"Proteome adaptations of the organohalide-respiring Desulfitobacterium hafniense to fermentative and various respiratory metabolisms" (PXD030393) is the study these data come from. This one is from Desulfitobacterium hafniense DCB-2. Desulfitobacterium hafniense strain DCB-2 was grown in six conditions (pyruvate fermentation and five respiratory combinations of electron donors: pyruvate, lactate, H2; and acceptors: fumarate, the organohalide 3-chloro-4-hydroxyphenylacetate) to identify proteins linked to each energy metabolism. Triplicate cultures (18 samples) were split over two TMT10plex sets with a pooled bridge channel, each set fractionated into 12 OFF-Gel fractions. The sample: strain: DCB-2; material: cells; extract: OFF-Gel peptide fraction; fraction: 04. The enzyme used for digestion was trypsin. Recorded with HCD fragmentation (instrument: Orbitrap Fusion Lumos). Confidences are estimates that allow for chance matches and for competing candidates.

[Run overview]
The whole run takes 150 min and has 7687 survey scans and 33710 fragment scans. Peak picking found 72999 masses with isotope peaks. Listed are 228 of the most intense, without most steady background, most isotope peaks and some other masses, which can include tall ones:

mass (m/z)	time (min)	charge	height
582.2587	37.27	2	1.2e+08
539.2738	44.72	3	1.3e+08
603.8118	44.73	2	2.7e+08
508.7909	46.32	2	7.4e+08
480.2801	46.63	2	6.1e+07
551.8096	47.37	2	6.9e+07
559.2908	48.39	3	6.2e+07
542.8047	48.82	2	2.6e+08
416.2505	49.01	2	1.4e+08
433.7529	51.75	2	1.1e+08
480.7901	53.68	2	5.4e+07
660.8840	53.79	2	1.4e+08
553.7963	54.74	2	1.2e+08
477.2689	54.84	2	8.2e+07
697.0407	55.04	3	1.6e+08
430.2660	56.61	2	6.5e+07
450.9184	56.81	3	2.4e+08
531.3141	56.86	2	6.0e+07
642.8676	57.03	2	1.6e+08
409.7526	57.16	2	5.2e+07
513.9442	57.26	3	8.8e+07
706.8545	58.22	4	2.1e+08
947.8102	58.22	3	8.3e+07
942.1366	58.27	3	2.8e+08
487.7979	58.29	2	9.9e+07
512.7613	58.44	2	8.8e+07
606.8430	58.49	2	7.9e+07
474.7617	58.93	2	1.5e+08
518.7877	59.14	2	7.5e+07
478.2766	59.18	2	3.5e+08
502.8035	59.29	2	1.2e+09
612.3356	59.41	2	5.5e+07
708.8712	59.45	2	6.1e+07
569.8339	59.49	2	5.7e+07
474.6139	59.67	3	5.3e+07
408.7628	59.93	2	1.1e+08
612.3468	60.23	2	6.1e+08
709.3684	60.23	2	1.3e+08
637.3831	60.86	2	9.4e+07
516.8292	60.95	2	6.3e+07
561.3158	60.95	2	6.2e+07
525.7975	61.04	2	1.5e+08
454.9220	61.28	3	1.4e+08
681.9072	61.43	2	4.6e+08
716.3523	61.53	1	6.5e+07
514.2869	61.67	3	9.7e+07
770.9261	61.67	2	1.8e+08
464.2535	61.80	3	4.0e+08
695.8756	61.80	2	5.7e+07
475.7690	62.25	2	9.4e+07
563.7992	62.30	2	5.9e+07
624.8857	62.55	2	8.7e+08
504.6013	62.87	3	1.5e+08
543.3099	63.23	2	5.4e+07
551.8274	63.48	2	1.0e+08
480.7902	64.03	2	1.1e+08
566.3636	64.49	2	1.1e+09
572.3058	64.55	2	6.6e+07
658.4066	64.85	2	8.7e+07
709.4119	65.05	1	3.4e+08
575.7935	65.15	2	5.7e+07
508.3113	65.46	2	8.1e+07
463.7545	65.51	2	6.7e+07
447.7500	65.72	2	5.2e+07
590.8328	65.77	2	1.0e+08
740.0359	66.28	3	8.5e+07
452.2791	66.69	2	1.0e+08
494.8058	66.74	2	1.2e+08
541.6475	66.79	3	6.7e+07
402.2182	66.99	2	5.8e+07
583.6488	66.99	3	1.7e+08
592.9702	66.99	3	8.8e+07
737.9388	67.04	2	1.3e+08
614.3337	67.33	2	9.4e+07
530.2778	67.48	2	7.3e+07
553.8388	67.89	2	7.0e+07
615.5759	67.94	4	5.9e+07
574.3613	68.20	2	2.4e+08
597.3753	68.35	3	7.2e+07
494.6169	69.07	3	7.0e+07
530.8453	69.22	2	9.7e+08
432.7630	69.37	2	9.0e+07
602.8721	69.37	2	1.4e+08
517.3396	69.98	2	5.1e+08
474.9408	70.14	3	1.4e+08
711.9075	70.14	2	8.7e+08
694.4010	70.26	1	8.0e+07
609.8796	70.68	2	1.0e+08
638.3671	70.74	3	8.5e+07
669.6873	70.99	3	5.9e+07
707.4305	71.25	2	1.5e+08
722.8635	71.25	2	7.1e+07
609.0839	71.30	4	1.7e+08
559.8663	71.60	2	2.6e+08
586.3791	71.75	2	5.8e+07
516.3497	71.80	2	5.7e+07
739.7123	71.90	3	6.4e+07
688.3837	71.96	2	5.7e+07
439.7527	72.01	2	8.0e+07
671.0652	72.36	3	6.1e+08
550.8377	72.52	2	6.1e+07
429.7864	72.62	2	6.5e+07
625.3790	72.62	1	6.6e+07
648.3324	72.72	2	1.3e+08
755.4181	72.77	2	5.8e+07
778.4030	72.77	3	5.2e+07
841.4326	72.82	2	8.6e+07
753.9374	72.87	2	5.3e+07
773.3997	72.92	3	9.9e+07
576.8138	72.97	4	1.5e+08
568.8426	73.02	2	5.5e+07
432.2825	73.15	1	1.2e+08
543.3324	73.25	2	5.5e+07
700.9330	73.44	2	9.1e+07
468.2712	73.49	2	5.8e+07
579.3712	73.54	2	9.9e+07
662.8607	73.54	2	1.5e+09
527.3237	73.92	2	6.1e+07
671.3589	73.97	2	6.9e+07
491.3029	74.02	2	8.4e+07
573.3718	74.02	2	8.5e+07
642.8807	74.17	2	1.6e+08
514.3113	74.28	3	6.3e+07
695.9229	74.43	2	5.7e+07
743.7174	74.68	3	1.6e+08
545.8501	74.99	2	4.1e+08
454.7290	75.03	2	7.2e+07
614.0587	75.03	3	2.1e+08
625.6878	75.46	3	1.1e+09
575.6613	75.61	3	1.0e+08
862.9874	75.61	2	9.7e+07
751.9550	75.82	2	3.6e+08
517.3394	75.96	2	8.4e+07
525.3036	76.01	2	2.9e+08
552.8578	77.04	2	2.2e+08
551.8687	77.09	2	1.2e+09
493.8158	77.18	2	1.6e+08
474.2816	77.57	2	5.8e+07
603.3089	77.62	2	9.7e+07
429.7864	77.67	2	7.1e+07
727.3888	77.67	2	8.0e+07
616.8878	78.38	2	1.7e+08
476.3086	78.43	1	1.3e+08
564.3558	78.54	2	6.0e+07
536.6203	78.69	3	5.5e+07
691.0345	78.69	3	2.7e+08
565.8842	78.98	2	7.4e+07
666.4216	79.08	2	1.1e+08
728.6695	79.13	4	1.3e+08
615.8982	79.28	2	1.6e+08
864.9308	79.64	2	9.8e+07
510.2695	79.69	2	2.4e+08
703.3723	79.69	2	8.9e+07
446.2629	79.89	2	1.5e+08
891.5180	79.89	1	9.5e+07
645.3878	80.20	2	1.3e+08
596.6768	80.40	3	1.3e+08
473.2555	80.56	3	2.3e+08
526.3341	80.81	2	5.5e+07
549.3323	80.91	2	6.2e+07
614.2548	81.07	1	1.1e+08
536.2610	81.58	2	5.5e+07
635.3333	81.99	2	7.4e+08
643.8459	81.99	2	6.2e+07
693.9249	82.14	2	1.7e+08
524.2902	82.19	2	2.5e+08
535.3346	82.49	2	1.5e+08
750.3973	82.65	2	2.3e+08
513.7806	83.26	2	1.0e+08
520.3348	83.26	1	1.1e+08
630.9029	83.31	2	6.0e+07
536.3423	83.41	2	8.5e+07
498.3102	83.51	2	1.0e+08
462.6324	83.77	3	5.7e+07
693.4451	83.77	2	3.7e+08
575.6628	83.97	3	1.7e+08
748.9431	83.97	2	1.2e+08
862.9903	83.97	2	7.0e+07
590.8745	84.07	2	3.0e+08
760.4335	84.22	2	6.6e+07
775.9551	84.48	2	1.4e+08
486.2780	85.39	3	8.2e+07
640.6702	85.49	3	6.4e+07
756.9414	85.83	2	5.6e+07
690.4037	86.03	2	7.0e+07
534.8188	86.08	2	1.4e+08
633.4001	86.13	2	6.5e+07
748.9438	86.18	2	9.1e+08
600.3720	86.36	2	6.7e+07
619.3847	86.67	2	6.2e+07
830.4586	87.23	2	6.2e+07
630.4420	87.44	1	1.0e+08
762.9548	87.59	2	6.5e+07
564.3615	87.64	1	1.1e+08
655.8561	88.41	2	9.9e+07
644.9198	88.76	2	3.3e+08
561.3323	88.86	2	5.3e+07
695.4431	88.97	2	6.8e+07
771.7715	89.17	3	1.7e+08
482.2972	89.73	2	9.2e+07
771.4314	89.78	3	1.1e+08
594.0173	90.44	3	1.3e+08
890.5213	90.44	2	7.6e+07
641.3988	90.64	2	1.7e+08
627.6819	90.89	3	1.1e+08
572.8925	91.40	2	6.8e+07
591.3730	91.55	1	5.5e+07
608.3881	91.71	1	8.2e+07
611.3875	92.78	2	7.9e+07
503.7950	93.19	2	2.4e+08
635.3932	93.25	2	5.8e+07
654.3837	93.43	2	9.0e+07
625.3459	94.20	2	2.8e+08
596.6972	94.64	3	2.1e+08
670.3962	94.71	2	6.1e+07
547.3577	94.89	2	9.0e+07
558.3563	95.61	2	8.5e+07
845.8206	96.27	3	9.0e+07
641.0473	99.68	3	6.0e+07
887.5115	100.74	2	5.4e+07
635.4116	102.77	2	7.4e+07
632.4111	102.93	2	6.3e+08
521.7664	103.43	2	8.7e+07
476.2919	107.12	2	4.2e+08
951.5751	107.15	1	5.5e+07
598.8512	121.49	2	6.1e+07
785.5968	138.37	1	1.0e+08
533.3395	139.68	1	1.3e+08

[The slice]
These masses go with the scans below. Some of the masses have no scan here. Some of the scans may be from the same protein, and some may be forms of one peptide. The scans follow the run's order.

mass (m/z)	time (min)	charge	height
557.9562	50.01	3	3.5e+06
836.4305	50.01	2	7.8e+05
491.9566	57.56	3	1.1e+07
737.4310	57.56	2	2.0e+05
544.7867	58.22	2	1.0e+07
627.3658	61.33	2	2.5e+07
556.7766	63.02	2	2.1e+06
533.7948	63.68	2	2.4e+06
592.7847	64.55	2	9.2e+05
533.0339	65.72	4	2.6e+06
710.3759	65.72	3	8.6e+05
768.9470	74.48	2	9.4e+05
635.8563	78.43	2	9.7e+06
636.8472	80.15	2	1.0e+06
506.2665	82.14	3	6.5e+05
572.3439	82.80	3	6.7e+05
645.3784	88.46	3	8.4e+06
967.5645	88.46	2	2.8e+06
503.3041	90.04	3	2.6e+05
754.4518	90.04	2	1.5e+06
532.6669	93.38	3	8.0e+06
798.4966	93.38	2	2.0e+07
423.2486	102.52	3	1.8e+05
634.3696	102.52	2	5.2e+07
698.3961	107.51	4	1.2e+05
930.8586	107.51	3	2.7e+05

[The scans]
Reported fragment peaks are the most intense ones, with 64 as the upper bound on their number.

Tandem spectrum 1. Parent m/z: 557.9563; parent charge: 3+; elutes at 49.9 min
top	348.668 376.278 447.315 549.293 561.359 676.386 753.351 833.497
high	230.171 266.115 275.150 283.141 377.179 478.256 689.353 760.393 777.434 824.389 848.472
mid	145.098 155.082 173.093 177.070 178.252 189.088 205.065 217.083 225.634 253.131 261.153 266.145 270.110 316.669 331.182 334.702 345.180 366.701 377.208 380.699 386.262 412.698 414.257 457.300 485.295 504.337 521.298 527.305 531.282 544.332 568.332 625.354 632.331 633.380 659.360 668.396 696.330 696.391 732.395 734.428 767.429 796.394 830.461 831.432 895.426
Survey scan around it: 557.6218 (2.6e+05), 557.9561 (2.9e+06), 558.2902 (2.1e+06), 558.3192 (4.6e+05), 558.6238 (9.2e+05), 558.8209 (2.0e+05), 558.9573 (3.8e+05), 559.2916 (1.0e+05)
Interpretation: [TMT6plex]-M[Oxidation]TAM[Oxidation]GAATDNAK[TMT6plex] - very strong, 99%
Source protein: ATP synthase gamma chain (atpG, B8FZ35)
Fragment assignments: internal-TA-CO at 145.098; internal-TA-H2O at 155.082; internal-TA at 173.093; internal-M[Oxidation]G-CO at 177.070; internal-TD-CO at 189.088; internal-M[Oxidation]G at 205.065; internal-TD at 217.083; cleaved tag at 230.171; y1+ at 376.278; b1+ at 377.208; b2-CH4SO+ at 414.257; y2+ at 447.315; b2+ at 478.256; b3-CH4SO+ at 485.295; a3+ at 521.298; b3-H2O+ at 531.282; y3-NH3+ at 544.332; b3+ at 549.293; y3+ at 561.359; b4-CH4SO+ at 632.331; y4-NH3+ at 659.360; y4+ at 676.386; b5-CH4SO+ at 689.353; b4+ at 696.330; b5+ at 753.351; b6-CH4SO+ at 760.393; y5+ at 777.434; a6+ at 796.394; b6+ at 824.389; y6-H2O+ at 830.461; b7-CH4SO+ at 831.432; y6+ at 848.472; b7+ at 895.426

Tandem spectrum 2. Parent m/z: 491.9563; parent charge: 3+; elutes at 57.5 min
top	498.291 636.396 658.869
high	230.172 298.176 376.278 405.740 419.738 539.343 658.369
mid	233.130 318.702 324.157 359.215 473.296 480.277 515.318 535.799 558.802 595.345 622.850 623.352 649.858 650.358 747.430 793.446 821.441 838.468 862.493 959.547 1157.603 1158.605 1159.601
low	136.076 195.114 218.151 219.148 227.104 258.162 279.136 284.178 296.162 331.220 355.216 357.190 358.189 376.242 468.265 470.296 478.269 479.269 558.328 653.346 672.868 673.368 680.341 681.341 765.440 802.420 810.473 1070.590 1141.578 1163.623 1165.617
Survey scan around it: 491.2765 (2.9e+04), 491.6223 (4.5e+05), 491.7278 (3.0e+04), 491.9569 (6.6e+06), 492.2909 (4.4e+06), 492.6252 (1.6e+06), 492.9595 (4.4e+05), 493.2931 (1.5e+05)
Interpretation: [TMT6plex]-ERPPEPYK[TMT6plex] - very strong, 99%
Source protein: Large ribosomal subunit protein uL6 (rplF, B8G1Y1)
Fragment assignments: imm. Y at 136.076; internal-PP at 195.114; internal-PE at 227.104; cleaved tag at 230.172; b2++ at 258.162; b3-NH3++ at 298.176; y3++ at 318.702; internal-PPE at 324.157; a1+ at 331.220; b4++ at 355.216; b1+ at 359.215; y1+ at 376.278; b5++ at 419.738; b6++ at 468.265; y6++ at 480.277; b2-NH3+ at 498.291; b2+ at 515.318; y2+ at 539.343; y7++ at 558.328; b3-NH3+ at 595.345; y3+ at 636.396; y4-H2O+ at 747.430; y4+ at 765.440; a5+ at 810.473; b5-NH3+ at 821.441; b5+ at 838.468; y5+ at 862.493; y6+ at 959.547

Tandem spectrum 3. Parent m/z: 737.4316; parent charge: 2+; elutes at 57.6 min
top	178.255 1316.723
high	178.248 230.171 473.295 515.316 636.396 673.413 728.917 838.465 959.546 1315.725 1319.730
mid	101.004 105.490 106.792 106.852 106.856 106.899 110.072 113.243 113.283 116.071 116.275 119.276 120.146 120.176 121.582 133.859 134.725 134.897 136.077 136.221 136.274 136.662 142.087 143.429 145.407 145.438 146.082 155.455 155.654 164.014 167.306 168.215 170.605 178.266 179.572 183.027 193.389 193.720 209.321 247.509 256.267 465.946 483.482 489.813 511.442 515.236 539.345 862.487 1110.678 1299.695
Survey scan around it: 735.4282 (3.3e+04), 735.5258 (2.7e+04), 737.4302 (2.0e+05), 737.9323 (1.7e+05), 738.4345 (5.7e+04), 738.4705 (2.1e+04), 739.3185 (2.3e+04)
The same neutral mass as scan 2, at another charge and at about the same time. The peaks in common include scan 2's b2+, b5+, y2+, y3+, y5+ and y6+.
Interpretation: [TMT6plex]-ERPPEPYK[TMT6plex] - strong, 90%
Source protein: Large ribosomal subunit protein uL6 (rplF, B8G1Y1)
Fragment assignments: imm. Y at 136.077; cleaved tag at 230.171; b2+ at 515.316; y2+ at 539.345; y3+ at 636.396; precursor-NH3++ at 728.917; b5+ at 838.465; y5+ at 862.487; y6+ at 959.546

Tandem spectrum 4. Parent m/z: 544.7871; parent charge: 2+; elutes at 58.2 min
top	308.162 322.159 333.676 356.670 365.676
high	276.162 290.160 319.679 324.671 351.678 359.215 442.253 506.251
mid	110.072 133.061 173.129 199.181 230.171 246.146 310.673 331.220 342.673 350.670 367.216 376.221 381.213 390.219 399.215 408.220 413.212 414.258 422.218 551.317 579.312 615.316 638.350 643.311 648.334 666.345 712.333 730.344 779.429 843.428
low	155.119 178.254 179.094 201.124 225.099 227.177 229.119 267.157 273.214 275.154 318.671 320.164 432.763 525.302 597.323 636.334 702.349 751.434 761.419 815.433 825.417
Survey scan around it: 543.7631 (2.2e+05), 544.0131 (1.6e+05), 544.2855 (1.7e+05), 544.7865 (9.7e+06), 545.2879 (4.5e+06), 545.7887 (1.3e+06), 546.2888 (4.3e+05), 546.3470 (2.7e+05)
Interpretation: [TMT6plex]-EM[Oxidation]HSLIN - very strong, 99%
Source protein: Large ribosomal subunit protein uL6 (rplF, B8G1Y1)
Fragment assignments: imm. H at 110.072; y1+ at 133.061; y2-NH3+ at 229.119; cleaved tag at 230.171; y2+ at 246.146; a1+ at 331.220; b4-H2O++ at 356.670; b1+ at 359.215; b4++ at 365.676; b5-H2O++ at 413.212; b5++ at 422.218; b2-CH4SO+ at 442.253; b2+ at 506.251; b3-CH4SO+ at 579.312; a3+ at 615.316; b3+ at 643.311; b4-CH4SO+ at 666.345; a4+ at 702.349; b4-H2O+ at 712.333; b4+ at 730.344; b5-CH4SO+ at 779.429; a5+ at 815.433; b5-H2O+ at 825.417; b5+ at 843.428

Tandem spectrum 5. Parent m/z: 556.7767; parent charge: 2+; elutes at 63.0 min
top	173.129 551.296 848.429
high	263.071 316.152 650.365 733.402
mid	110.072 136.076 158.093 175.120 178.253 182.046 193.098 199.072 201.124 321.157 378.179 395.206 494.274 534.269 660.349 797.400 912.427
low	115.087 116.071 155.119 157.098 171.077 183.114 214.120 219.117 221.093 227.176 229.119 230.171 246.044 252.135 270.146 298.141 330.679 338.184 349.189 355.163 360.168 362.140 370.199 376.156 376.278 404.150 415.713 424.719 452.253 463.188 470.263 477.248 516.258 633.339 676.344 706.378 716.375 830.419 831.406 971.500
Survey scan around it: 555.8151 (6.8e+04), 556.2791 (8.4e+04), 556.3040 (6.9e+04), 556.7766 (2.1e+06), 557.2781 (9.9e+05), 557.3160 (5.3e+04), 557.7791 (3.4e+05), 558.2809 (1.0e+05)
Interpretation: SLDM[Oxidation]VGVGYR - very strong, 99%
Source protein: Large ribosomal subunit protein uL6 (rplF, B8G1Y1)
Fragment assignments: imm. Y at 136.076; internal-VG at 157.098; y1-NH3+ at 158.093; a2+ at 173.129; y1+ at 175.120; b2-H2O+ at 183.114; internal-GY-CO at 193.098; b2+ at 201.124; internal-GVG at 214.120; internal-GY at 221.093; internal-LD at 229.119; internal-DM[Oxidation] at 263.071; b3-H2O+ at 298.141; b3+ at 316.152; y2-NH3+ at 321.157; y2+ at 338.184; internal-DM[Oxidation]V at 362.140; internal-LDM[Oxidation] at 376.156; y3-NH3+ at 378.179; y3+ at 395.206; b4+ at 463.188; y4-NH3+ at 477.248; y4+ at 494.274; y5-NH3+ at 534.269; y5+ at 551.296; y6-NH3+ at 633.339; y6+ at 650.365; y7-CH4SO+ at 733.402; y7+ at 797.400; y8-CH4SO+ at 848.429; y8+ at 912.427

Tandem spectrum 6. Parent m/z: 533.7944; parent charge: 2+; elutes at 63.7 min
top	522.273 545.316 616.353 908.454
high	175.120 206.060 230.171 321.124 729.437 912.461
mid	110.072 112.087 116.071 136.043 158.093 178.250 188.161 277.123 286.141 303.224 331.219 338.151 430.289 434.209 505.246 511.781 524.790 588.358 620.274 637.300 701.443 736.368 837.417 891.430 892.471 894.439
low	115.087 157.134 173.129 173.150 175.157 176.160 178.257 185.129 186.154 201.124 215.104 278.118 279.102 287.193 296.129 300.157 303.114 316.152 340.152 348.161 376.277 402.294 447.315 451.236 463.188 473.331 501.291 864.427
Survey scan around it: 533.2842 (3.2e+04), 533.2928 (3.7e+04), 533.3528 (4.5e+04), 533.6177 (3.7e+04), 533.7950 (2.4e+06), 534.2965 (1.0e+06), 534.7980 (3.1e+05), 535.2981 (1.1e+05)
Interpretation: [TMT6plex]-TVDALM[Dioxidation]R - strong, 90%
Source protein: Small ribosomal subunit protein uS10 (rpsJ, B8G1W5)
Fragment assignments: imm. R-NH3 at 112.087; internal-AL-CO at 157.134; y1-NH3+ at 158.093; y1+ at 175.120; internal-AL at 185.129; internal-VD at 215.104; cleaved tag at 230.171; internal-LM[Dioxidation] at 277.123; internal-VDA at 286.141; internal-DAL at 300.157; a1+ at 303.224; y2-NH3+ at 321.124; b1+ at 331.219; y2+ at 338.151; internal-ALM[Dioxidation] at 348.161; a2+ at 402.294; b2+ at 430.289; y3-NH3+ at 434.209; y3+ at 451.236; internal-DALM[Dioxidation] at 463.188; y4-NH3+ at 505.246; y4+ at 522.273; precursor-H2O++ at 524.790; b3+ at 545.316; a4+ at 588.358; b4+ at 616.353; y5-NH3+ at 620.274; y5+ at 637.300; a5+ at 701.443; b5+ at 729.437; y6+ at 736.368; b6+ at 892.471

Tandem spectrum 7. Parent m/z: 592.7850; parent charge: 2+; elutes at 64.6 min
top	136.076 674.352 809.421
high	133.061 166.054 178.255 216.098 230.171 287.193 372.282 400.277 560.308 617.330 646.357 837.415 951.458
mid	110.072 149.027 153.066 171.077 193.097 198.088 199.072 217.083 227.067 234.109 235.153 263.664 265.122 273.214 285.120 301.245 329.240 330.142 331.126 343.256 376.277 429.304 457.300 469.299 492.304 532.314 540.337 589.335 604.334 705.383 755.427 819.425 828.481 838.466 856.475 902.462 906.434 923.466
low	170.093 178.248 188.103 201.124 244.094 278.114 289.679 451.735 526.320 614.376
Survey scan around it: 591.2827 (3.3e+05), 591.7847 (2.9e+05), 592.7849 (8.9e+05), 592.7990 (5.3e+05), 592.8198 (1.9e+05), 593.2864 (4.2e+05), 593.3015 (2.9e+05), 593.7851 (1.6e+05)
Interpretation: [TMT6plex]-GLC[Carbamidomethyl]GGYNTN - very strong, 99%
Source protein: ATP synthase gamma chain (atpG, B8FZ35)
Fragment assignments: y1+ at 133.061; imm. Y at 136.076; y2-H2O+ at 216.098; y2-NH3+ at 217.083; cleaved tag at 230.171; y2+ at 234.109; internal-YN at 278.114; b1+ at 287.193; y3-H2O+ at 330.142; y3-NH3+ at 331.126; a2+ at 372.282; b2+ at 400.277; a3+ at 532.314; b3+ at 560.308; a4+ at 589.335; b4+ at 617.330; a5+ at 646.357; b5+ at 674.352; a6+ at 809.421; b6+ at 837.415; a7+ at 923.466; b7+ at 951.458

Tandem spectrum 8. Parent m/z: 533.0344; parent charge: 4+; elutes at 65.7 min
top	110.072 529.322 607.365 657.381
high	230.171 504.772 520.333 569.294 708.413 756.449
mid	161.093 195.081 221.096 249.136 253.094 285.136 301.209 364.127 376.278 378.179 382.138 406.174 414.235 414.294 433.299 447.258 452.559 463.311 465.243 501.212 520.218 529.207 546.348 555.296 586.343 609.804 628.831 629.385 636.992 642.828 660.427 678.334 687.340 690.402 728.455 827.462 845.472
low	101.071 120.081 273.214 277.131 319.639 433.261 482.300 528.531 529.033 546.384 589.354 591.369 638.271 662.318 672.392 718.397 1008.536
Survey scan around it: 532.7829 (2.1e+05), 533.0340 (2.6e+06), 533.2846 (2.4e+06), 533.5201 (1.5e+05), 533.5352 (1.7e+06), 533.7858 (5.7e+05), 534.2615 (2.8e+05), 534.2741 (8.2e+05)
Interpretation: [TMT6plex]-AIDQVHDEFHTSGSK[TMT6plex] - very strong, 99%
Source protein: Methyl-accepting chemotaxis sensory transducer (Dhaf_2177, B8FSK0)
Fragment assignments: imm. Q at 101.071; imm. H at 110.072; imm. F at 120.081; cleaved tag at 230.171; internal-HD at 253.094; a1+ at 273.214; internal-FH at 285.136; b1+ at 301.209; internal-HDE-H2O at 364.127; y1+ at 376.278; internal-HDE at 382.138; y6-H2O++ at 414.235; b2+ at 414.294; b6++ at 447.258; y2+ at 463.311; b7++ at 504.772; y3+ at 520.333; precursor-H2O++++ at 528.531; internal-HDEF at 529.207; b3+ at 529.322; b8++ at 569.294; y4-H2O+ at 589.354; y4+ at 607.365; y9-H2O++ at 609.804; a4+ at 629.385; b9++ at 642.828; b4+ at 657.381; y10-H2O++ at 678.334; y10++ at 687.340; y5-H2O+ at 690.402; y5+ at 708.413; a5+ at 728.455; b5+ at 756.449; y6-H2O+ at 827.462; y6+ at 845.472; b7+ at 1008.536

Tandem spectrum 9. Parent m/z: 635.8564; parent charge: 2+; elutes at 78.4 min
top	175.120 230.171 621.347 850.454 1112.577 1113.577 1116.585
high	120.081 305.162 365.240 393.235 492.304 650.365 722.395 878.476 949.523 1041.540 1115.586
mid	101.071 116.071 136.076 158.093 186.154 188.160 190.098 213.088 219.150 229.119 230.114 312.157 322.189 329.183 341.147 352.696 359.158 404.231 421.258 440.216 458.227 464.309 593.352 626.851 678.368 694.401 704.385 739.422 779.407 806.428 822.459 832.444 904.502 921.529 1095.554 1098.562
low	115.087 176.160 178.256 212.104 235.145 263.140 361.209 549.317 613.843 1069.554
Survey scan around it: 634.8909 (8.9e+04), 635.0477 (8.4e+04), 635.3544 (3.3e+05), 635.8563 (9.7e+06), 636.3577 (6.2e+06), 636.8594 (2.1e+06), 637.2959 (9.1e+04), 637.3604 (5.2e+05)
Interpretation: [TMT6plex]-YVETQVFR - very strong, 99%
Source protein: ATP synthase gamma chain (atpG, B8FZ35)
Fragment assignments: imm. Q at 101.071; imm. F at 120.081; imm. Y at 136.076; y1-NH3+ at 158.093; y1+ at 175.120; internal-TQ-H2O at 212.104; internal-VE at 229.119; internal-TQ at 230.114; cleaved tag at 230.171; y2-NH3+ at 305.162; y2+ at 322.189; internal-TQV at 329.183; internal-ETQ-H2O at 341.147; internal-ETQ at 359.158; a1+ at 365.240; b1+ at 393.235; y3-NH3+ at 404.231; y3+ at 421.258; internal-VETQ at 458.227; a2+ at 464.309; b2+ at 492.304; y4+ at 549.317; a3+ at 593.352; b3+ at 621.347; precursor-H2O++ at 626.851; y5+ at 650.365; a4+ at 694.401; b4-H2O+ at 704.385; b4+ at 722.395; y6+ at 779.407; a5+ at 822.459; b5-H2O+ at 832.444; b5+ at 850.454; y7+ at 878.476; a6+ at 921.529; b6+ at 949.523

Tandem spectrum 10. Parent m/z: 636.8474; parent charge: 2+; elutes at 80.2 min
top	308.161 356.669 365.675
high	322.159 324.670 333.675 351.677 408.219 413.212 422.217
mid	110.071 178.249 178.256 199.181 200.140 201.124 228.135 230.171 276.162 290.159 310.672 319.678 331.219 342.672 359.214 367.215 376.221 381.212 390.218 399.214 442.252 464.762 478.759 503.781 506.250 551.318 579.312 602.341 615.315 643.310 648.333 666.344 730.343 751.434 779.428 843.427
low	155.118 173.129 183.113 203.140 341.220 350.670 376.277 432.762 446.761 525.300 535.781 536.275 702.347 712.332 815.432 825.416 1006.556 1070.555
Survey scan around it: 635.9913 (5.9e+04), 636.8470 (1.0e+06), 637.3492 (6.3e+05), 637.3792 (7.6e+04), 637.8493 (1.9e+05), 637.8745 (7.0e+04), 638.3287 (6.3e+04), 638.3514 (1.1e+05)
Against scan 4, this peptide measures about 184.12 Da heavier. The peaks in common include that scan's b1+, b2+, b3+, b4+, b4++, b5+ and b5++.
Interpretation: [TMT6plex]-EM[Oxidation]HSLINIA - very strong, 99%
Source protein: Large ribosomal subunit protein uL6 (rplF, B8G1Y1)
Fragment assignments: imm. H at 110.071; y2+ at 203.140; cleaved tag at 230.171; a1+ at 331.219; internal-LIN at 341.220; b4-H2O++ at 356.669; b1+ at 359.214; b4++ at 365.675; b5-H2O++ at 413.212; b5++ at 422.217; b2-CH4SO+ at 442.252; b6++ at 478.759; b2+ at 506.250; b7++ at 535.781; b3-CH4SO+ at 579.312; a3+ at 615.315; b3+ at 643.310; b4-CH4SO+ at 666.344; a4+ at 702.347; b4-H2O+ at 712.332; b4+ at 730.343; b5-CH4SO+ at 779.428; a5+ at 815.432; b5-H2O+ at 825.416; b5+ at 843.427; b7-CH4SO+ at 1006.556; b7+ at 1070.555

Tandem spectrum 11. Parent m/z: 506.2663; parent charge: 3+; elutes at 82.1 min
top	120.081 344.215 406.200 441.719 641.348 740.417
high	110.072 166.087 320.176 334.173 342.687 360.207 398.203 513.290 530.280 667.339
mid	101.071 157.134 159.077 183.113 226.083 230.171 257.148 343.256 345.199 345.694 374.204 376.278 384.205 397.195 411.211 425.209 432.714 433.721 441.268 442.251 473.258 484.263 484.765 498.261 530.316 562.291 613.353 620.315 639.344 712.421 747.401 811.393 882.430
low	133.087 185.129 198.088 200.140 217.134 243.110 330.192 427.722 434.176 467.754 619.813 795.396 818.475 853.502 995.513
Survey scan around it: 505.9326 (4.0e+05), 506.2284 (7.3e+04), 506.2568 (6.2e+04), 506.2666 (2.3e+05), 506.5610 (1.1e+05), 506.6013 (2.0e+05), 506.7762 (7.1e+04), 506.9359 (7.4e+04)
Interpretation: no reliable match

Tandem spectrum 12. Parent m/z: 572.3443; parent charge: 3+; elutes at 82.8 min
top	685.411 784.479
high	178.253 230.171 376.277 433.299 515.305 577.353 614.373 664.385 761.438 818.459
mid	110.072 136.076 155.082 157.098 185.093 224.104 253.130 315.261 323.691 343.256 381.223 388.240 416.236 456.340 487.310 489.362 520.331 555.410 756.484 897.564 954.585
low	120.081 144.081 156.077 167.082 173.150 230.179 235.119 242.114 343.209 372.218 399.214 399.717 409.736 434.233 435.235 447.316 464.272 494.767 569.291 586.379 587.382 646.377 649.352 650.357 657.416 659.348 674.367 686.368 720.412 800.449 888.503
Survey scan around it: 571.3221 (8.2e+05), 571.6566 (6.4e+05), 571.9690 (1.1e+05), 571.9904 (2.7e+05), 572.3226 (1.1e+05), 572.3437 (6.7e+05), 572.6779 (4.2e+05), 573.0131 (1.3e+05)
Interpretation: [TMT6plex]-GEVVAVIGPSGSGK[TMT6plex] - very strong, 99%
Source protein: ABC transporter related (Dhaf_4548, B8FWQ1)
Fragment assignments: internal-GP at 155.082; internal-PS-CO at 157.098; internal-PS-H2O at 167.082; internal-PS at 185.093; internal-GPS-H2O at 224.104; cleaved tag at 230.171; internal-GPS at 242.114; y5-H2O++ at 323.691; y6-H2O++ at 372.218; y1+ at 376.277; y6++ at 381.223; a2+ at 388.240; y7++ at 409.736; b2+ at 416.236; y2+ at 433.299; a3+ at 487.310; b3+ at 515.305; y3+ at 520.331; y4+ at 577.353; a4+ at 586.379; b4+ at 614.373; y5-H2O+ at 646.377; a5+ at 657.416; y5+ at 664.385; b5+ at 685.411; a6+ at 756.484; y6+ at 761.438; b6+ at 784.479; y7-H2O+ at 800.449; y7+ at 818.459; b7+ at 897.564; b8+ at 954.585

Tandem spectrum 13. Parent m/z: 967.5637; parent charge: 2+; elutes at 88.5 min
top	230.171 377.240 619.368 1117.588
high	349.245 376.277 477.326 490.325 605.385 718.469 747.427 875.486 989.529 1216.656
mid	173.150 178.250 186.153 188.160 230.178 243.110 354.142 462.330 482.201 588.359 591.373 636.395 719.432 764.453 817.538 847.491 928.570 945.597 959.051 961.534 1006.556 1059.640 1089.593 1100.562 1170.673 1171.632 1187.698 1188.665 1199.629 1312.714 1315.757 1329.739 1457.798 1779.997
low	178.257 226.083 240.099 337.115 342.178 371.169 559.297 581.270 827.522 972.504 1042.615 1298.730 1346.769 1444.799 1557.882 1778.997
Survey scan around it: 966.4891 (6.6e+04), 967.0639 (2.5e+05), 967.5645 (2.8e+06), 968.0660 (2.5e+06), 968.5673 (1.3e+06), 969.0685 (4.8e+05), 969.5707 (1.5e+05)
Interpretation: [TMT6plex]-FLEQQNQVLQTK[TMT6plex] - very strong, 99%
Source protein: Keratin, type II cytoskeletal 1 (KRT1, P04264, Homo sapiens) (or a close relative), a common contaminant
Fragment assignments: cleaved tag at 230.171; internal-QN at 243.110; internal-NQV at 342.178; a1+ at 349.245; internal-QQN at 371.169; y1+ at 376.277; b1+ at 377.240; a2+ at 462.330; y2+ at 477.326; b2+ at 490.325; y3-NH3+ at 588.359; a3+ at 591.373; y3+ at 605.385; b3+ at 619.368; y4+ at 718.469; a4+ at 719.432; b4+ at 747.427; y5+ at 817.538; a5+ at 847.491; b5+ at 875.486; y6-NH3+ at 928.570; y6+ at 945.597; precursor-NH3++ at 959.051; a6+ at 961.534; b6-NH3+ at 972.504; b6+ at 989.529; y7-NH3+ at 1042.615; y7+ at 1059.640; a7+ at 1089.593; b7-NH3+ at 1100.562; b7+ at 1117.588; y8-NH3+ at 1170.673; y8+ at 1187.698; a8+ at 1188.665; b8-NH3+ at 1199.629; b8+ at 1216.656; y9-NH3+ at 1298.730; b9-NH3+ at 1312.714; y9+ at 1315.757; b9+ at 1329.739; y10+ at 1444.799; b10+ at 1457.798; y11+ at 1557.882

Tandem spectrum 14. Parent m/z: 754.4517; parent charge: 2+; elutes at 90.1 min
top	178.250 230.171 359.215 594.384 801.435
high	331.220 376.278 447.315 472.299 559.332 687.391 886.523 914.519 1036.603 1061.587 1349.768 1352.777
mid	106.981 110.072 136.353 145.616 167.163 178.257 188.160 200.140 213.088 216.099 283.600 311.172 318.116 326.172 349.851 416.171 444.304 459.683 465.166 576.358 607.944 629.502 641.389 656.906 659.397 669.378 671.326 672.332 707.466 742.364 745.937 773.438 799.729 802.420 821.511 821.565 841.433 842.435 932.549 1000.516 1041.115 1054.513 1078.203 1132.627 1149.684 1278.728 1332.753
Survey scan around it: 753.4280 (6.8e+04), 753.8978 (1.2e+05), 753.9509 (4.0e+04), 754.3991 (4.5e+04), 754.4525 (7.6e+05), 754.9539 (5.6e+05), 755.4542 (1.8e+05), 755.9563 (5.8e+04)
Interpretation: [TMT6plex]-ELSQNIFAK[TMT6plex] - very strong, 99%
Source protein: Methyl-accepting chemotaxis sensory transducer (Dhaf_2177, B8FSK0)
Fragment assignments: internal-SQ at 216.099; cleaved tag at 230.171; a1+ at 331.220; b1+ at 359.215; y1+ at 376.278; a2+ at 444.304; y2+ at 447.315; b2+ at 472.299; b3+ at 559.332; y3+ at 594.384; a4+ at 659.397; b4-H2O+ at 669.378; b4+ at 687.391; y4+ at 707.466; precursor-NH3++ at 745.937; a5+ at 773.438; b5+ at 801.435; y5+ at 821.511; a6+ at 886.523; b6+ at 914.519; y6-NH3+ at 932.549; y7+ at 1036.603; b7+ at 1061.587; b8+ at 1132.627; y8+ at 1149.684

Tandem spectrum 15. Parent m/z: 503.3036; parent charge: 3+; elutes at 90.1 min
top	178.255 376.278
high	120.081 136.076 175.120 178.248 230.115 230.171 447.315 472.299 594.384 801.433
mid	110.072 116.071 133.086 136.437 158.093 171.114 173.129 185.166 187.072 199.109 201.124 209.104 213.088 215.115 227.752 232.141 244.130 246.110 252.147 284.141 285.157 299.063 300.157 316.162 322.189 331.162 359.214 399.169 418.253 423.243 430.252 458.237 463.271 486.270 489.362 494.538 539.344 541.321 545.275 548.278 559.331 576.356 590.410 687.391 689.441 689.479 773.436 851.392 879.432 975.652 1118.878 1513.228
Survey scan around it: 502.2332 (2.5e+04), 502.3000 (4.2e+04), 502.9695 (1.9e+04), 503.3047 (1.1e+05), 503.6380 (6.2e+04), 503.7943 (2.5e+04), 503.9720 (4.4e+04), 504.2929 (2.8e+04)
The same neutral mass as scan 14, at another charge and at about the same time. Recurring here: that scan's b1+, b2+, b3+, b4+, b5+, y1+, y2+ and y3+.
Interpretation: [TMT6plex]-ELSQNIFAK[TMT6plex] - very strong, 99%
Source protein: Methyl-accepting chemotaxis sensory transducer (Dhaf_2177, B8FSK0)
Fragment assignments: imm. F at 120.081; cleaved tag at 230.171; b1+ at 359.214; y1+ at 376.278; y2+ at 447.315; b2+ at 472.299; b3-H2O+ at 541.321; b3+ at 559.331; y3+ at 594.384; b4+ at 687.391; a5+ at 773.436; b5+ at 801.433

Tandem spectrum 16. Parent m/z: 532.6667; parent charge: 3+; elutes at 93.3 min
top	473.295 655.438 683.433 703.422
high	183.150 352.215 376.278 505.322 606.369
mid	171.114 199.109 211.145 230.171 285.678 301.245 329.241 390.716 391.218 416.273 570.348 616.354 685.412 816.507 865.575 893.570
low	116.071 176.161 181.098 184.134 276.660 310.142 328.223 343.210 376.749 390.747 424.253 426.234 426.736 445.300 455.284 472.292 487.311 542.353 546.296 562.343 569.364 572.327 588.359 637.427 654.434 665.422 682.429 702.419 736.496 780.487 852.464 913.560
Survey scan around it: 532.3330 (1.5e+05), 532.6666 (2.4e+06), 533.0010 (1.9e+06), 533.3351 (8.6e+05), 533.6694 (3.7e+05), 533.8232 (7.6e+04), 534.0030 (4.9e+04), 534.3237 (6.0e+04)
Interpretation: [TMT6plex]-VSGPIPLPTEK[TMT6plex] - very strong, 99%
Source protein: Small ribosomal subunit protein uS10 (rpsJ, B8G1W5)
Fragment assignments: internal-PT-CO at 171.114; internal-PT-H2O at 181.098; internal-PI-CO at 183.150; internal-PT at 199.109; internal-PI at 211.145; cleaved tag at 230.171; a1+ at 301.245; b1+ at 329.241; y4-H2O++ at 343.210; y4++ at 352.215; y1+ at 376.278; b2+ at 416.273; a3+ at 445.300; b3-H2O+ at 455.284; b3+ at 473.295; y2-H2O+ at 487.311; y2+ at 505.322; a4+ at 542.353; b4+ at 570.348; y3-H2O+ at 588.359; y3+ at 606.369; a5+ at 655.438; b5-H2O+ at 665.422; b5+ at 683.433; y4-H2O+ at 685.412; y4+ at 703.422; b6+ at 780.487; y5+ at 816.507; a7+ at 865.575; b7+ at 893.570; y6+ at 913.560

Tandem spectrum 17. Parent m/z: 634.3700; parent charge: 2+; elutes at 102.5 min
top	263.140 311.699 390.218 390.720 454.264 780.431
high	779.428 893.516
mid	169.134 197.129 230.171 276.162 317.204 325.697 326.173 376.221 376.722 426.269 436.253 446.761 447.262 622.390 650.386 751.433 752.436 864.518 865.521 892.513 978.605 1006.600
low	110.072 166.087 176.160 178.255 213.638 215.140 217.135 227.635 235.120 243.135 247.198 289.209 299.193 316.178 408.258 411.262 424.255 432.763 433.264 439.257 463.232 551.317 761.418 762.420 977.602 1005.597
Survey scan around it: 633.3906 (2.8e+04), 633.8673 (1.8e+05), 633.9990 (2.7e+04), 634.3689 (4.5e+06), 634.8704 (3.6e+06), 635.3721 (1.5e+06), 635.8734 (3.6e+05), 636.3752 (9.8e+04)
Interpretation: [TMT6plex]-SHPVELIPF - very strong, 99%
Source protein: Large ribosomal subunit protein uL6 (rplF, B8G1Y1)
Fragment assignments: imm. H at 110.072; y1+ at 166.087; internal-PV-CO at 169.134; internal-PV at 197.129; internal-EL-CO at 215.140; cleaved tag at 230.171; internal-HP at 235.120; internal-EL at 243.135; y2+ at 263.140; a1+ at 289.209; b1+ at 317.204; b4++ at 325.697; internal-PVE at 326.173; y3+ at 376.221; b5++ at 390.218; a2+ at 426.269; b2-H2O+ at 436.253; internal-PVEL at 439.257; b6++ at 446.761; b2+ at 454.264; internal-HPVE at 463.232; b3+ at 551.317; a4+ at 622.390; b4+ at 650.386; a5+ at 751.433; b5-H2O+ at 761.418; b5+ at 779.428; a6+ at 864.518; b6+ at 892.513; a7+ at 977.602; b7+ at 1005.597

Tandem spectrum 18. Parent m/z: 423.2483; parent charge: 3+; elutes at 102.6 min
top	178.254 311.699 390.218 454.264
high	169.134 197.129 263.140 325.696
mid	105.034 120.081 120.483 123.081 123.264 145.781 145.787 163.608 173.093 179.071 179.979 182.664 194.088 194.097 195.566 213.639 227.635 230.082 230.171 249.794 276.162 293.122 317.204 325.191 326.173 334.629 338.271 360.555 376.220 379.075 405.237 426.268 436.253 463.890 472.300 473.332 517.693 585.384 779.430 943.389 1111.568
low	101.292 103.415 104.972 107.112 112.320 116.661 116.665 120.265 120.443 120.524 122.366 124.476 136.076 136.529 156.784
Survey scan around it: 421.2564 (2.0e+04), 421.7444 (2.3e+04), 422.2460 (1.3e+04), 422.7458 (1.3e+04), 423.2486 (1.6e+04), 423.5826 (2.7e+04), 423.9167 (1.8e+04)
Same neutral mass as scan 17, at another charge and at about the same time. Recurring here: scan 17's b1+, b2+, b4++, b5+, b5++ and y2+.
Interpretation: [TMT6plex]-SHPVELIPF - very strong, 99%
Source protein: Large ribosomal subunit protein uL6 (rplF, B8G1Y1)
Fragment assignments: imm. F at 120.081; b2++ at 227.635; cleaved tag at 230.171; y2+ at 263.140; b3++ at 276.162; b1+ at 317.204; b4++ at 325.696; internal-PVE at 326.173; b5++ at 390.218; a2+ at 426.268; b2-H2O+ at 436.253; b2+ at 454.264; b5+ at 779.430

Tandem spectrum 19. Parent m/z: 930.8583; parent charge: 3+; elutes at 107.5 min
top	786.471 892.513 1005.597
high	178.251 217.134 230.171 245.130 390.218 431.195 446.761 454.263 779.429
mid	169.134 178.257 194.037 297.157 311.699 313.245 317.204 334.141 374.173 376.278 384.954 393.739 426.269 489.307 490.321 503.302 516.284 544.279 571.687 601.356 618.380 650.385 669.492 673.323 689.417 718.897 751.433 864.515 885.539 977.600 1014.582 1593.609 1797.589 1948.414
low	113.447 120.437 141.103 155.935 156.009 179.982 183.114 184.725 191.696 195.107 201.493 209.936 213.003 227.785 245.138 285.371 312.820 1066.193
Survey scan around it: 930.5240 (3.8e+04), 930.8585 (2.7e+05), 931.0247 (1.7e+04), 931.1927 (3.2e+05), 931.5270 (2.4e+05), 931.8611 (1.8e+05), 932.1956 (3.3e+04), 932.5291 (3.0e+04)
Against scan 17, the neutral mass is about 1522.83 Da heavier. The peaks in common include that scan's b1+, b2+, b4+, b5+, b5++, b6+, b6++ and b7+.
Interpretation: [TMT6plex]-SHPVELIPFEGIEVEVPAQNK[TMT6plex] - very strong, 99%
Source protein: Large ribosomal subunit protein uL6 (rplF, B8G1Y1)
Fragment assignments: internal-PF-CO at 217.134; cleaved tag at 230.171; internal-PF at 245.130; internal-PAQ at 297.157; b1+ at 317.204; internal-FEG at 334.141; internal-PFE at 374.173; y1+ at 376.278; b5++ at 390.218; y5++ at 393.739; a2+ at 426.269; internal-PFEG at 431.195; b6++ at 446.761; b2+ at 454.263; y2+ at 490.321; b7++ at 503.302; internal-PFEGI at 544.279; y3-NH3+ at 601.356; y3+ at 618.380; b4+ at 650.385; internal-PFEGIE at 673.323; y4+ at 689.417; a5+ at 751.433; b5+ at 779.429; y5+ at 786.471; a6+ at 864.515; y6+ at 885.539; b6+ at 892.513; a7+ at 977.600; b7+ at 1005.597; y7+ at 1014.582

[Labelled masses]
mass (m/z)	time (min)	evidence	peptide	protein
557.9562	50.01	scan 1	[TMT6plex]-M[Oxidation]TAM[Oxidation]GAATDNAK[TMT6plex]	atpG
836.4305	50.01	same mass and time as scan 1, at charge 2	[TMT6plex]-M[Oxidation]TAM[Oxidation]GAATDNAK[TMT6plex]	atpG
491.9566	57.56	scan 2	[TMT6plex]-ERPPEPYK[TMT6plex]	rplF
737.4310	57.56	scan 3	[TMT6plex]-ERPPEPYK[TMT6plex]	rplF
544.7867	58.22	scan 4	[TMT6plex]-EM[Oxidation]HSLIN	rplF
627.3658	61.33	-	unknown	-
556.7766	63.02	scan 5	SLDM[Oxidation]VGVGYR	rplF
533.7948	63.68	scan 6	[TMT6plex]-TVDALM[Dioxidation]R	rpsJ
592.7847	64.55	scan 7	[TMT6plex]-GLC[Carbamidomethyl]GGYNTN	atpG
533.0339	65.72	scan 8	[TMT6plex]-AIDQVHDEFHTSGSK[TMT6plex]	Methyl-accepting chemotaxis sensory transducer (B8FSK0)
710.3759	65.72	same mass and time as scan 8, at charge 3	[TMT6plex]-AIDQVHDEFHTSGSK[TMT6plex]	Methyl-accepting chemotaxis sensory transducer (B8FSK0)
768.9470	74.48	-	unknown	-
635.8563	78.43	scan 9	[TMT6plex]-YVETQVFR	atpG
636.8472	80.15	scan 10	[TMT6plex]-EM[Oxidation]HSLINIA	rplF
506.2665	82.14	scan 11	unknown	-
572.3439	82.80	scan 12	[TMT6plex]-GEVVAVIGPSGSGK[TMT6plex]	ABC transporter related (B8FWQ1)
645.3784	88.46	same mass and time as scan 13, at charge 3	[TMT6plex]-FLEQQNQVLQTK[TMT6plex]	KRT1 of Homo sapiens (or a close relative), a contaminant
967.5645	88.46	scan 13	[TMT6plex]-FLEQQNQVLQTK[TMT6plex]	KRT1 of Homo sapiens (or a close relative), a contaminant
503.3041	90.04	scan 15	[TMT6plex]-ELSQNIFAK[TMT6plex]	Methyl-accepting chemotaxis sensory transducer (B8FSK0)
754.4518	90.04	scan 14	[TMT6plex]-ELSQNIFAK[TMT6plex]	Methyl-accepting chemotaxis sensory transducer (B8FSK0)
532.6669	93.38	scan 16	[TMT6plex]-VSGPIPLPTEK[TMT6plex]	rpsJ
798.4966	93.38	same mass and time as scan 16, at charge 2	[TMT6plex]-VSGPIPLPTEK[TMT6plex]	rpsJ
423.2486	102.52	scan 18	[TMT6plex]-SHPVELIPF	rplF
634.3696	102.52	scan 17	[TMT6plex]-SHPVELIPF	rplF
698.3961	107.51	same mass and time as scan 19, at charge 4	[TMT6plex]-SHPVELIPFEGIEVEVPAQNK[TMT6plex]	rplF
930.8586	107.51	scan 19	[TMT6plex]-SHPVELIPFEGIEVEVPAQNK[TMT6plex]	rplF

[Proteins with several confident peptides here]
- Scans 1, 7 and 9: 3 peptides of ATP synthase gamma chain (atpG, B8FZ35). These scans cover residues 86-94, 216-223 and 237-248 of its 281 residues.
- Scans 2, 3, 4, 5, 10, 17, 18 and 19: 6 peptides of Large ribosomal subunit protein uL6 (rplF, B8G1Y1). These scans cover residues 36-44, 86-95, 110-130 and 151-158 of its 184 residues.
- Scans 6 and 16: 2 peptides of Small ribosomal subunit protein uS10 (rpsJ, B8G1W5). These scans cover residues 36-46 and 83-89 of its 102 residues.
- Scans 8, 14 and 15: 2 peptides of Methyl-accepting chemotaxis sensory transducer (Dhaf_2177, B8FSK0). These scans cover residues 424-438 and 460-468 of its 493 residues.